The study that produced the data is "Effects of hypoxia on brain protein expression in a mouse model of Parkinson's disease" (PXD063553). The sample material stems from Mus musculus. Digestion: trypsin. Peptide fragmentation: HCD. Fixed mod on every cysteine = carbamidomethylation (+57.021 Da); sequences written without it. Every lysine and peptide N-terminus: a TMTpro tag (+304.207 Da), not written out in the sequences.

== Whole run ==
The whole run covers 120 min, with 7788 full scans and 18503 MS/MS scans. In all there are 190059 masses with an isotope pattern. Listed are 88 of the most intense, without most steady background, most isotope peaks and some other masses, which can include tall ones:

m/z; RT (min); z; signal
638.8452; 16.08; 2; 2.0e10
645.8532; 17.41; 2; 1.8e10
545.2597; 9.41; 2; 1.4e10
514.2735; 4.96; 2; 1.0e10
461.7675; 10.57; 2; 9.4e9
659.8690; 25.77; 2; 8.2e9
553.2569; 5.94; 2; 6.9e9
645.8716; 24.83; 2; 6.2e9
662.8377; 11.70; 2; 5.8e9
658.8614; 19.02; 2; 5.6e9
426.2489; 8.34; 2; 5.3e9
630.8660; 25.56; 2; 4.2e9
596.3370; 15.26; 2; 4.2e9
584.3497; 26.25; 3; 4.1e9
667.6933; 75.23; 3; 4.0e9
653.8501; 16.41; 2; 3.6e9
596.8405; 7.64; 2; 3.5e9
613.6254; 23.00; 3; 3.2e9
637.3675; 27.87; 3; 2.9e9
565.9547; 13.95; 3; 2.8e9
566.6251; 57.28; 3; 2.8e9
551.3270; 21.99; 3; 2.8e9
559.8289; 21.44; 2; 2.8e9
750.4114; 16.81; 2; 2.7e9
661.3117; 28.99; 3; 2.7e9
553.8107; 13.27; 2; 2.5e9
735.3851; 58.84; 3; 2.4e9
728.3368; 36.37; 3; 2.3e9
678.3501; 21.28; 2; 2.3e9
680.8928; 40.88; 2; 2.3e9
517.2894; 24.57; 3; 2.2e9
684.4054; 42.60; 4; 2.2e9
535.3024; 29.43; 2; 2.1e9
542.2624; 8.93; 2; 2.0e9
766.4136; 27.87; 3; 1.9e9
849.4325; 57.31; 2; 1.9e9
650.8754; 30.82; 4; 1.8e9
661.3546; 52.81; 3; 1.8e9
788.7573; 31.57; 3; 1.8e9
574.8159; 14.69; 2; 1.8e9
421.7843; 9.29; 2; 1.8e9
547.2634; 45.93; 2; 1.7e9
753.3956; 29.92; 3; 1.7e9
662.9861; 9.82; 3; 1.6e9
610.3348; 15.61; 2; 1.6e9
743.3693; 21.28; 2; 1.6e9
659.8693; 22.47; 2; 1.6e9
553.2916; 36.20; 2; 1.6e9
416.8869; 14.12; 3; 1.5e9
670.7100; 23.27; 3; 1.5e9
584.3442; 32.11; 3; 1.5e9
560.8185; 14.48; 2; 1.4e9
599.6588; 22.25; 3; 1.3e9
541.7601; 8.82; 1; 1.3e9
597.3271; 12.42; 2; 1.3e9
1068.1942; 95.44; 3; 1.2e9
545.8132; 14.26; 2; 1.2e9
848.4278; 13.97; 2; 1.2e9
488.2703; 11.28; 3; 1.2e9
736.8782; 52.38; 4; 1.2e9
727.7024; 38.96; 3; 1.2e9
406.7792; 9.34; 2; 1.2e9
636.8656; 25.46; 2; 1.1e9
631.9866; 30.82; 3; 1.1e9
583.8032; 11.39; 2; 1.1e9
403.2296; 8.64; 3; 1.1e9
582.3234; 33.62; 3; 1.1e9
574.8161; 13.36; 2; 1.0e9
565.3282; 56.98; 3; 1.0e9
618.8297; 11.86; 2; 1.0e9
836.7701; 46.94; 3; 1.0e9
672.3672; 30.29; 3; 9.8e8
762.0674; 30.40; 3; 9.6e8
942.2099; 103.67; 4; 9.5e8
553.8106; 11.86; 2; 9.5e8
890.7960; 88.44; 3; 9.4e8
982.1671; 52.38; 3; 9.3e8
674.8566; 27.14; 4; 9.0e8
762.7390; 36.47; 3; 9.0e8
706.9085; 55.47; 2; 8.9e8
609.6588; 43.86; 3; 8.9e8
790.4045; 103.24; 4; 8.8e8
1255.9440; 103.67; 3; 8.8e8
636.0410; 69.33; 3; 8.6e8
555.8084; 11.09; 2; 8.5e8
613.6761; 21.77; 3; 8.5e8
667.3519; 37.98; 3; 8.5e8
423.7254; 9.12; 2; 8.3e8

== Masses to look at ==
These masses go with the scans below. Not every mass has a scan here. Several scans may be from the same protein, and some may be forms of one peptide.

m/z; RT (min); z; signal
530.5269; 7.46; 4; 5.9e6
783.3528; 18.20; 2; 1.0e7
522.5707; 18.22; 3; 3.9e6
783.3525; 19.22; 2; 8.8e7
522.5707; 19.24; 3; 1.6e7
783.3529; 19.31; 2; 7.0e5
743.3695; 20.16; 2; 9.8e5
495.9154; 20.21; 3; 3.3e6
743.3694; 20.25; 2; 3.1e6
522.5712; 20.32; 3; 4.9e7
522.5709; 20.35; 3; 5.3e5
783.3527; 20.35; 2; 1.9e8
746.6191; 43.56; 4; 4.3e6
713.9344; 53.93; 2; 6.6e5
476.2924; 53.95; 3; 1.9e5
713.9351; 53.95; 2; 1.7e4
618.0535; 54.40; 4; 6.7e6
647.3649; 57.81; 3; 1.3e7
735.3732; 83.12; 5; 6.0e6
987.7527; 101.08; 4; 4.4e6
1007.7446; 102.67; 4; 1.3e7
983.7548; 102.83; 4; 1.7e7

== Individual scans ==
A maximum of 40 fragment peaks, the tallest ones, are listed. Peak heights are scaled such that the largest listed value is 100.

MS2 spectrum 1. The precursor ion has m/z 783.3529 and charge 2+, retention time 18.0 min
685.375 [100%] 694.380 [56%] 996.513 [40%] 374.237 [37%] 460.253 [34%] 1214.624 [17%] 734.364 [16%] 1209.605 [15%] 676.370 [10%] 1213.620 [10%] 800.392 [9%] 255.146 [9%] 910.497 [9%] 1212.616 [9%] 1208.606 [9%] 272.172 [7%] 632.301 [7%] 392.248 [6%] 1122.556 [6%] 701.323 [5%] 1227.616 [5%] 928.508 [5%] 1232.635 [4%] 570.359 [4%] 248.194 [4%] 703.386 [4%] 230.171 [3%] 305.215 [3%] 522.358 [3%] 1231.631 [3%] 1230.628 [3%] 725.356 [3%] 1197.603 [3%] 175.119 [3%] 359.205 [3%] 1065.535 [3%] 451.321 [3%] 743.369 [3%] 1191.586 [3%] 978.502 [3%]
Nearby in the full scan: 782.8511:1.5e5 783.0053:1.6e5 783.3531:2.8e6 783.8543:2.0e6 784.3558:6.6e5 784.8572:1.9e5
Ion assignments: 175.119 is y1, 255.146 is y2-NH3, 272.172 is y2, 305.215 is cleaved tag, 359.205 is y3, 460.253 is y4, 570.359 is b3-H3PO4, 632.301 is y6, 701.323 is y7-H3PO4, 734.364 is prec-H3PO4++, 800.392 is y8-H3PO4, 996.513 is y10-H3PO4
Peptide: S[Phospho]PVVS[Phospho]GDTSPR (prob. 0.99)
Protein: Microtubule-associated protein tau (Mapt, P10637)

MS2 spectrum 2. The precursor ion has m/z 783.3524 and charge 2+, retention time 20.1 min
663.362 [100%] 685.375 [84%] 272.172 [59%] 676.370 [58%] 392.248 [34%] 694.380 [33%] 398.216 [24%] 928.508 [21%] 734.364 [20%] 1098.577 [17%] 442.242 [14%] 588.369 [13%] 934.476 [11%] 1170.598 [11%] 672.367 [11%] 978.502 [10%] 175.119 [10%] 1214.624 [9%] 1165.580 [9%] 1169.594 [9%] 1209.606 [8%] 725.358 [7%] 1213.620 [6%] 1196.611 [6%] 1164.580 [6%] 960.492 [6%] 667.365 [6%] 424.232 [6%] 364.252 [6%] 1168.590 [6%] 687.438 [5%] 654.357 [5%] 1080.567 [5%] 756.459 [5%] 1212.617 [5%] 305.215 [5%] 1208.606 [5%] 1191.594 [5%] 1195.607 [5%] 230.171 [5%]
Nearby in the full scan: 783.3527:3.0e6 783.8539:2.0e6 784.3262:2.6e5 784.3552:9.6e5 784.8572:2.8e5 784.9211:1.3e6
Ion assignments: 175.119 is y1, 272.172 is y2, 305.215 is cleaved tag, 364.252 is a1, 392.248 is b1, 442.242 is y4-H3PO4, 588.369 is b3, 687.438 is b4, 734.364 is prec-H3PO4++, 756.459 is b5-H3PO4, 928.508 is b7-H3PO4
Peptide: SPVVS[Phospho]GDTS[Phospho]PR (prob. 0.95)
Protein: Microtubule-associated protein tau (Mapt, P10637)

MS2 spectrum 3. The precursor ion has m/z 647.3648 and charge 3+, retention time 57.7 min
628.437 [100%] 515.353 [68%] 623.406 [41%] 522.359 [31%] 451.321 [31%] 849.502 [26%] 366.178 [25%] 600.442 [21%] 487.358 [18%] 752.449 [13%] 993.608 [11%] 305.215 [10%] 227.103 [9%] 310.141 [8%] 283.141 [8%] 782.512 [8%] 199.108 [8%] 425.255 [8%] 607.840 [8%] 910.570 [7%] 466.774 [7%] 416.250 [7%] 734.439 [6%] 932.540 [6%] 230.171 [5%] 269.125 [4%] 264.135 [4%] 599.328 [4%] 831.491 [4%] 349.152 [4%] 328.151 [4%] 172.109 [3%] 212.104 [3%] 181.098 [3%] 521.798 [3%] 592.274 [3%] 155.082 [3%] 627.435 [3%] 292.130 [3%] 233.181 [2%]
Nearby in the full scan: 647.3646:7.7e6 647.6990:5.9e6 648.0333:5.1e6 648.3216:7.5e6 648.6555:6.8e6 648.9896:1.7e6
Ion assignments: 155.082 is internal PG, 199.108 is internal PE-CO, 227.103 is internal PE, 283.141 is internal PGQ, 305.215 is cleaved tag, 310.141 is internal PET-H2O, 328.151 is internal PET, 416.250 is y5-H2O++, 425.255 is y5++, 451.321 is y1, 466.774 is y6-H3PO4++, 487.358 is a2, 515.353 is b2, 522.359 is y2, 600.442 is a3, 607.840 is y9-H3PO4++, 623.406 is y3, 628.437 is b3, 734.439 is y4-H2O, 752.449 is y4, 782.512 is b5, 831.491 is y5-H2O, 849.502 is y5, 910.570 is b6, 932.540 is y6-H3PO4, 993.608 is b7-H3PO4
Peptide: PLLPGQT[Phospho]PETAK (prob. 0.99)
Protein: Protein NDRG2 (Ndrg2, Q9QYG0)

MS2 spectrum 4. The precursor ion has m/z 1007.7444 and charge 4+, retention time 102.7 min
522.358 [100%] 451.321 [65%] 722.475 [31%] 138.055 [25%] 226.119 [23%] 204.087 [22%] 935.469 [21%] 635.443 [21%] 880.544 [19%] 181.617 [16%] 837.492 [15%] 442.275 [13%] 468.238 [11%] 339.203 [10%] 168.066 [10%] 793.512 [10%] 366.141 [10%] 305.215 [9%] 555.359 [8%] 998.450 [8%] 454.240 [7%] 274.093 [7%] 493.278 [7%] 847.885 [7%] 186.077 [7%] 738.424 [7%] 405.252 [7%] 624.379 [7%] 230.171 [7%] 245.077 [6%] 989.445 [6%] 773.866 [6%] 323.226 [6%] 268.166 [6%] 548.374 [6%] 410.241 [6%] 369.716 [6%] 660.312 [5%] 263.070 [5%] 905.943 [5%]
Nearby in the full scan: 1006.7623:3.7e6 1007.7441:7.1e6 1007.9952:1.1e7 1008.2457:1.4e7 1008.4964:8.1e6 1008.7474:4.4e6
Ion assignments: 226.119 is internal PQ, 245.077 is internal DE, 263.070 is internal DM[Oxidation], 305.215 is cleaved tag, 339.203 is internal PQL, 369.716 is b4-H3PO4++, 410.241 is internal PQLA, 442.275 is b1, 451.321 is y1, 468.238 is b5++, 522.358 is y2, 555.359 is b2, 624.379 is b3-H3PO4, 635.443 is y3, 722.475 is y4, 738.424 is b4-H3PO4, 793.512 is y5, 837.492 is b5-H3PO4, 880.544 is y6, 935.469 is b5
Peptide: HLS[Phospho]NVSSTGSIDM[Oxidation]VDS[Phospho]PQLATLADEVSASLAK (prob. 0.50); or HLS[Phospho]NVSS[Phospho]TGSIDM[Oxidation]VDSPQLATLADEVSASLAK (prob. 0.15); or HLS[Phospho]NVSSTGS[Phospho]IDM[Oxidation]VDSPQLATLADEVSASLAK (prob. 0.10); or HLS[Phospho]NVS[Phospho]STGSIDM[Oxidation]VDSPQLATLADEVSASLAK (prob. 0.05); or anything else (prob. 0.20)
Localization is not certain.
Protein: Microtubule-associated protein tau (Mapt, P10637), if the peptide is right

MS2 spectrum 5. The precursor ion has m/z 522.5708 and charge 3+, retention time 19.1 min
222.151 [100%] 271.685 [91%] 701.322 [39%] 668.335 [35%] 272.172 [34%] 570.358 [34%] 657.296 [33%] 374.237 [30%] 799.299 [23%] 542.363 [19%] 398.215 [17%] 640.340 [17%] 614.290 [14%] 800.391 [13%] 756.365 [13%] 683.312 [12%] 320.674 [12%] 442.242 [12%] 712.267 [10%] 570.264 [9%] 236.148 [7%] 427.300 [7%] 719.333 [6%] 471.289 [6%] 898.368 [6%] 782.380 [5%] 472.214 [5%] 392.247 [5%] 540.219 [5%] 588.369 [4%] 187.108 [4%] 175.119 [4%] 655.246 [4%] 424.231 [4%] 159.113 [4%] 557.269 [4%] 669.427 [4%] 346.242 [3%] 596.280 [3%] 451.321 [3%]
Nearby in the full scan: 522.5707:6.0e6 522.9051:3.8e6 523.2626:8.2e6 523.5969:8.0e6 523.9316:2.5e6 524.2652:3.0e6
Ion assignments: 159.113 is internal VS-CO, 175.119 is y1, 187.108 is internal VS, 272.172 is y2, 442.242 is y4-H3PO4, 471.289 is b2-H3PO4, 472.214 is b1, 540.219 is y4, 557.269 is y5-H3PO4, 570.358 is b3-H3PO4, 614.290 is y6-H3PO4, 640.340 is a3, 655.246 is y5, 668.335 is b3, 669.427 is b4-H3PO4, 701.322 is y7-H3PO4, 712.267 is y6, 799.299 is y7, 800.391 is y8-H3PO4, 898.368 is y8
Peptide: S[Phospho]PVVSGDTS[Phospho]PR (prob. 0.85); or S[Phospho]PVVSGDT[Phospho]SPR (prob. 0.10)
Localization is not certain.
Protein: Microtubule-associated protein tau (Mapt, P10637)

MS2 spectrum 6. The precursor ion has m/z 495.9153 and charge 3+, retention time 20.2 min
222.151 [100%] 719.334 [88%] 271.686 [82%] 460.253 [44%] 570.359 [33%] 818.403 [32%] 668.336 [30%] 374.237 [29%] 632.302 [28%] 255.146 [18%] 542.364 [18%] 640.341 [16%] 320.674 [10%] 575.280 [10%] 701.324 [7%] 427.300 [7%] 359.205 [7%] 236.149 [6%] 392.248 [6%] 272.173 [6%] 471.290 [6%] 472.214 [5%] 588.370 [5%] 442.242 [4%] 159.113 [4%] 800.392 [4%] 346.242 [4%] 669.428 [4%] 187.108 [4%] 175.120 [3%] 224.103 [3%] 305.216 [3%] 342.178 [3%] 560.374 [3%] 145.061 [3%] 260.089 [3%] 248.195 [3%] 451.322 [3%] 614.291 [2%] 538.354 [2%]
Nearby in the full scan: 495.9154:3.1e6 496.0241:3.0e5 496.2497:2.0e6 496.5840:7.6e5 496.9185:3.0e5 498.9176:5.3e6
Compared with scan 5, the neutral mass is about 79.97 Da lighter. Recurring here: scan 5's b1, b3, y1 and y2. Moved by the same mass: scan 5's y4 to 460.253, y5 to 575.280, y6 to 632.302, y7 to 719.334, y8 to 818.403.
Ion assignments: 145.061 is internal SG, 159.113 is internal VS-CO, 175.120 is y1, 187.108 is internal VS, 255.146 is y2-NH3, 260.089 is internal SGD, 272.173 is y2, 305.216 is cleaved tag, 342.178 is y3-NH3, 359.205 is y3, 442.242 is y4-H2O, 460.253 is y4, 471.290 is b2-H3PO4, 472.214 is b1, 570.359 is b3-H3PO4, 575.280 is y5, 614.291 is y6-H2O, 632.302 is y6, 640.341 is a3, 668.336 is b3, 669.428 is b4-H3PO4, 701.324 is y7-H2O, 719.334 is y7, 800.392 is y8-H2O, 818.403 is y8
Peptide: S[Phospho]PVVSGDTSPR (prob. 0.99)
Protein: Microtubule-associated protein tau (Mapt, P10637)

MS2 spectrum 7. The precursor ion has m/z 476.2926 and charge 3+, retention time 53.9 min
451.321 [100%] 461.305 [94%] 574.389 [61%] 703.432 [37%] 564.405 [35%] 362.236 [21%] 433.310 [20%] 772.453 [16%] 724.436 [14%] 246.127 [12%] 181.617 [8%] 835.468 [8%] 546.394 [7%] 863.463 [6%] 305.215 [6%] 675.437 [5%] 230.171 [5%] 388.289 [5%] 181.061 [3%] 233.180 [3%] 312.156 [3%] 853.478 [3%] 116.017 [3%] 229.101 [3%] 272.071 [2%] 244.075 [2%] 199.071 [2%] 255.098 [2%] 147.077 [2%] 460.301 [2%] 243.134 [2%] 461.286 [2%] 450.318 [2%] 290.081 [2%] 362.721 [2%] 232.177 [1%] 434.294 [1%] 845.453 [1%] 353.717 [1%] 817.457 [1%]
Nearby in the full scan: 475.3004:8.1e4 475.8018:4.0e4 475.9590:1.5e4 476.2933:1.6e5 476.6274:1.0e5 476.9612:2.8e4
Ion assignments: 243.134 is internal IE, 272.071 is internal EC-H2O, 290.081 is internal EC, 305.215 is cleaved tag, 362.236 is b1, 362.721 is y3++, 433.310 is a2, 434.294 is y1-NH3, 451.321 is y1, 461.305 is b2, 546.394 is a3, 564.405 is y2, 574.389 is b3, 675.437 is a4, 703.432 is b4, 724.436 is y3, 835.468 is y4-H2O, 845.453 is b5-H2O, 853.478 is y4, 863.463 is b5
Peptide: GVIECLK (prob. 0.99)
Protein: Isocitrate dehydrogenase [NAD] subunit, mitochondrial (Idh3b, Q91VA7)

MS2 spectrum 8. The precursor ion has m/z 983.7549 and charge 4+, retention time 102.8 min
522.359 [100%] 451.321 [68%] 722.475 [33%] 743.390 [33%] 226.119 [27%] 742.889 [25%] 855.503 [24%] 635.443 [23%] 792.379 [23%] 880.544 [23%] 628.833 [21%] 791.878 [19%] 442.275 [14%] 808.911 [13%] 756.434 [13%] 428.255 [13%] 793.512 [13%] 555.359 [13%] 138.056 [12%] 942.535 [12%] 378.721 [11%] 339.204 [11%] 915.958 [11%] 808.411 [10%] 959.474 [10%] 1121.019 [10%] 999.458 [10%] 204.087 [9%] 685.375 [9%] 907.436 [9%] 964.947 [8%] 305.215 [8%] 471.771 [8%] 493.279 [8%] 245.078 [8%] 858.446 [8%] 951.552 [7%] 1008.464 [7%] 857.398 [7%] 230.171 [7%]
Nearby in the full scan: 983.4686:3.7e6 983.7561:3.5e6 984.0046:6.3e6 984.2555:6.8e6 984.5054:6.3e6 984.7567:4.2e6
Ion assignments: 226.119 is internal PQ, 245.078 is internal DE, 305.215 is cleaved tag, 339.204 is internal PQL, 378.721 is b4++, 428.255 is b5++, 442.275 is b1, 451.321 is y1, 471.771 is b6++, 522.359 is y2, 555.359 is b2, 628.833 is b10-H3PO4++, 635.443 is y3, 685.375 is b11-H3PO4++, 722.475 is y4, 742.889 is b12-H3PO4++, 743.390 is b12-H3PO4++ isotope, 756.434 is b4, 791.878 is b12++, 792.379 is b12++ isotope, 793.512 is y5, 808.411 is b13-H3PO4++, 808.911 is b13-H3PO4++ isotope, 855.503 is b5, 857.398 is b13++, 880.544 is y6, 942.535 is b6
Peptide: HLSNVSSTGS[Phospho]IDMVDSPQLATLADEVSASLAK (prob. 0.35); or HLSNVSS[Phospho]TGSIDMVDSPQLATLADEVSASLAK (prob. 0.35); or HLSNVSST[Phospho]GSIDMVDSPQLATLADEVSASLAK (prob. 0.20)
Localization is not certain.
Protein: Microtubule-associated protein tau (Mapt, P10637)

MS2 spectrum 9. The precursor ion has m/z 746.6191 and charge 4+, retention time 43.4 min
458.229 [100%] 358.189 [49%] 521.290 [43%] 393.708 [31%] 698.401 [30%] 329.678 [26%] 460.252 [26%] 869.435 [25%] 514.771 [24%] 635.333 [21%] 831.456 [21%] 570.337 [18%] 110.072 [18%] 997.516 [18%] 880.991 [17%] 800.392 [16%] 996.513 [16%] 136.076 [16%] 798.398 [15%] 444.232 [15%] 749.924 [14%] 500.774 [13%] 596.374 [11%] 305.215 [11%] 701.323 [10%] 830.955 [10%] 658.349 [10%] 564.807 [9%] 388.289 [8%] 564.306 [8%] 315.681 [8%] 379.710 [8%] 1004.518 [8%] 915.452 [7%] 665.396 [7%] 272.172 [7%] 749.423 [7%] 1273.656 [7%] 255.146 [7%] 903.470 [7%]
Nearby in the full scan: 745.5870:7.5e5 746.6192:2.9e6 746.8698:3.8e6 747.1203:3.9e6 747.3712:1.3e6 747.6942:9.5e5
Ion assignments: 110.072 is imm H, 136.076 is imm Y, 255.146 is y2-NH3, 272.172 is y2, 305.215 is cleaved tag, 329.678 is b3++, 358.189 is b4++, 393.708 is b5++, 458.229 is b6++, 460.252 is y4, 514.771 is b7++, 521.290 is b2, 564.306 is b8++, 564.807 is b8++ isotope, 596.374 is internal YK, 658.349 is b3, 701.323 is y7-H3PO4, 800.392 is y8-H3PO4, 915.452 is b6, 996.513 is y10-H3PO4, 997.516 is y10-H3PO4 isotope
Peptide: TDHGAEIVYKS[Phospho]PVVS[Phospho]GDTSPR (prob. 0.90)
Protein: Microtubule-associated protein tau (Mapt, P10637)

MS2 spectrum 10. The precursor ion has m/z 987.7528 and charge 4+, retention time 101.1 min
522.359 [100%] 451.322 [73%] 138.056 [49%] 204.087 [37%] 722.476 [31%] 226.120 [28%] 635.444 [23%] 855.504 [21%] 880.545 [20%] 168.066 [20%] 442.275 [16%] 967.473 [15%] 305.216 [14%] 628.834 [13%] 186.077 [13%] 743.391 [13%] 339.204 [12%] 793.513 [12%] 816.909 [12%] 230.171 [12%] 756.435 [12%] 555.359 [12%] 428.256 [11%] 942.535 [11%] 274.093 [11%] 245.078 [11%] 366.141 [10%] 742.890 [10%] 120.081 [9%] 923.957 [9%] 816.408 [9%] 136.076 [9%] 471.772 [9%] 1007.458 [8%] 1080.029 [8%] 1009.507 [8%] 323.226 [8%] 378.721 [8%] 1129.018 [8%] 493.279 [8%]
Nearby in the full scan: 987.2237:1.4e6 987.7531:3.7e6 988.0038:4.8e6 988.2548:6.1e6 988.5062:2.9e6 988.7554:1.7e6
Ion assignments: 226.120 is internal PQ, 245.078 is internal DE, 305.216 is cleaved tag, 339.204 is internal PQL, 378.721 is b4++, 428.256 is b5++, 442.275 is b1, 451.322 is y1, 471.772 is b6++, 522.359 is y2, 555.359 is b2, 628.834 is b10-H3PO4++, 635.444 is y3, 722.476 is y4, 742.890 is b12-H3PO4++, 743.391 is b12-H3PO4++ isotope, 756.435 is b4, 793.513 is y5, 816.408 is b13-H3PO4++, 816.909 is b13-H3PO4++ isotope, 855.504 is b5, 880.545 is y6, 942.535 is b6
Peptide: HLSNVSSTGS[Phospho]IDM[Oxidation]VDSPQLATLADEVSASLAK (prob. 0.40); or HLSNVSS[Phospho]TGSIDM[Oxidation]VDSPQLATLADEVSASLAK (prob. 0.30); or HLSNVSST[Phospho]GSIDM[Oxidation]VDSPQLATLADEVSASLAK (prob. 0.20)
Localization is not certain.
Protein: Microtubule-associated protein tau (Mapt, P10637)

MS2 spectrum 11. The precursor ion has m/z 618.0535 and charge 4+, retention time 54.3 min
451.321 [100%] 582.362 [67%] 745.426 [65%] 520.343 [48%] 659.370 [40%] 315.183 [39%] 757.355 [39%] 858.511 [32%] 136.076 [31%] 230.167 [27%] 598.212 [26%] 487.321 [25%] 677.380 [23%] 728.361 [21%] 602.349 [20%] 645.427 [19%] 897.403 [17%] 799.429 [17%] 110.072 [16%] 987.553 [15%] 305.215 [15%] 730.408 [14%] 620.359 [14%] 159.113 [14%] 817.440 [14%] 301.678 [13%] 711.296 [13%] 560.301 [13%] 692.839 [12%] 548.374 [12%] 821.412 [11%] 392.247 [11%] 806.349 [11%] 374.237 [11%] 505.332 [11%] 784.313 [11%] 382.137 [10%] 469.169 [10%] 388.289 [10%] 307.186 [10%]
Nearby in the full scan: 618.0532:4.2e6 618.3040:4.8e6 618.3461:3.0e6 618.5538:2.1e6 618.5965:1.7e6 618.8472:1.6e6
Ion assignments: no assignments
Peptide: no peptide assigned

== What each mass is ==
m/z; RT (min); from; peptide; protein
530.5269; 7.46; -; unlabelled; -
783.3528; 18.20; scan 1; S[Phospho]PVVS[Phospho]GDTSPR; Mapt
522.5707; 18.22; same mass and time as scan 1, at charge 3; S[Phospho]PVVS[Phospho]GDTSPR; Mapt
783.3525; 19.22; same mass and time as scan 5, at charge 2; S[Phospho]PVVSGDTS[Phospho]PR (site uncertain); Mapt
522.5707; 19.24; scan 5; S[Phospho]PVVSGDTS[Phospho]PR (site uncertain); Mapt
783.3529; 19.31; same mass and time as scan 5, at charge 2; S[Phospho]PVVSGDTS[Phospho]PR (site uncertain); Mapt
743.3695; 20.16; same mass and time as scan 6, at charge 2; S[Phospho]PVVSGDTSPR; Mapt
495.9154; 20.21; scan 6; S[Phospho]PVVSGDTSPR; Mapt
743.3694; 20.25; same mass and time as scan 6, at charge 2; S[Phospho]PVVSGDTSPR; Mapt
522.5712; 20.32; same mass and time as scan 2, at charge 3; SPVVS[Phospho]GDTS[Phospho]PR; Mapt
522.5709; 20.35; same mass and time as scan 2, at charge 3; SPVVS[Phospho]GDTS[Phospho]PR; Mapt
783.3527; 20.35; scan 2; SPVVS[Phospho]GDTS[Phospho]PR; Mapt
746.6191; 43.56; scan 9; TDHGAEIVYKS[Phospho]PVVS[Phospho]GDTSPR; Mapt
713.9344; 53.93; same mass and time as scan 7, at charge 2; GVIECLK; Idh3b
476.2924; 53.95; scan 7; GVIECLK; Idh3b
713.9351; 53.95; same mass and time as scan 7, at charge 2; GVIECLK; Idh3b
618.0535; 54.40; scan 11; unlabelled; -
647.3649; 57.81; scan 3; PLLPGQT[Phospho]PETAK; Ndrg2
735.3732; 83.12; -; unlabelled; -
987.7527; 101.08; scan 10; HLSNVSSTGS[Phospho]IDM[Oxidation]VDSPQLATLADEVSASLAK (site uncertain); Mapt
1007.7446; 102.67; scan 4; HLS[Phospho]NVSSTGSIDM[Oxidation]VDS[Phospho]PQLATLADEVSASLAK (only a guess); Mapt, if the peptide is right
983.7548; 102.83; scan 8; HLSNVSSTGS[Phospho]IDMVDSPQLATLADEVSASLAK (site uncertain); Mapt

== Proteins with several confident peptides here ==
- Scans 1, 2, 5, 6, 8, 9 and 10: 3 peptides of Microtubule-associated protein tau (Mapt, P10637). These scans cover residues 678-730 of its 733 residues. Scan 4 may belong here too.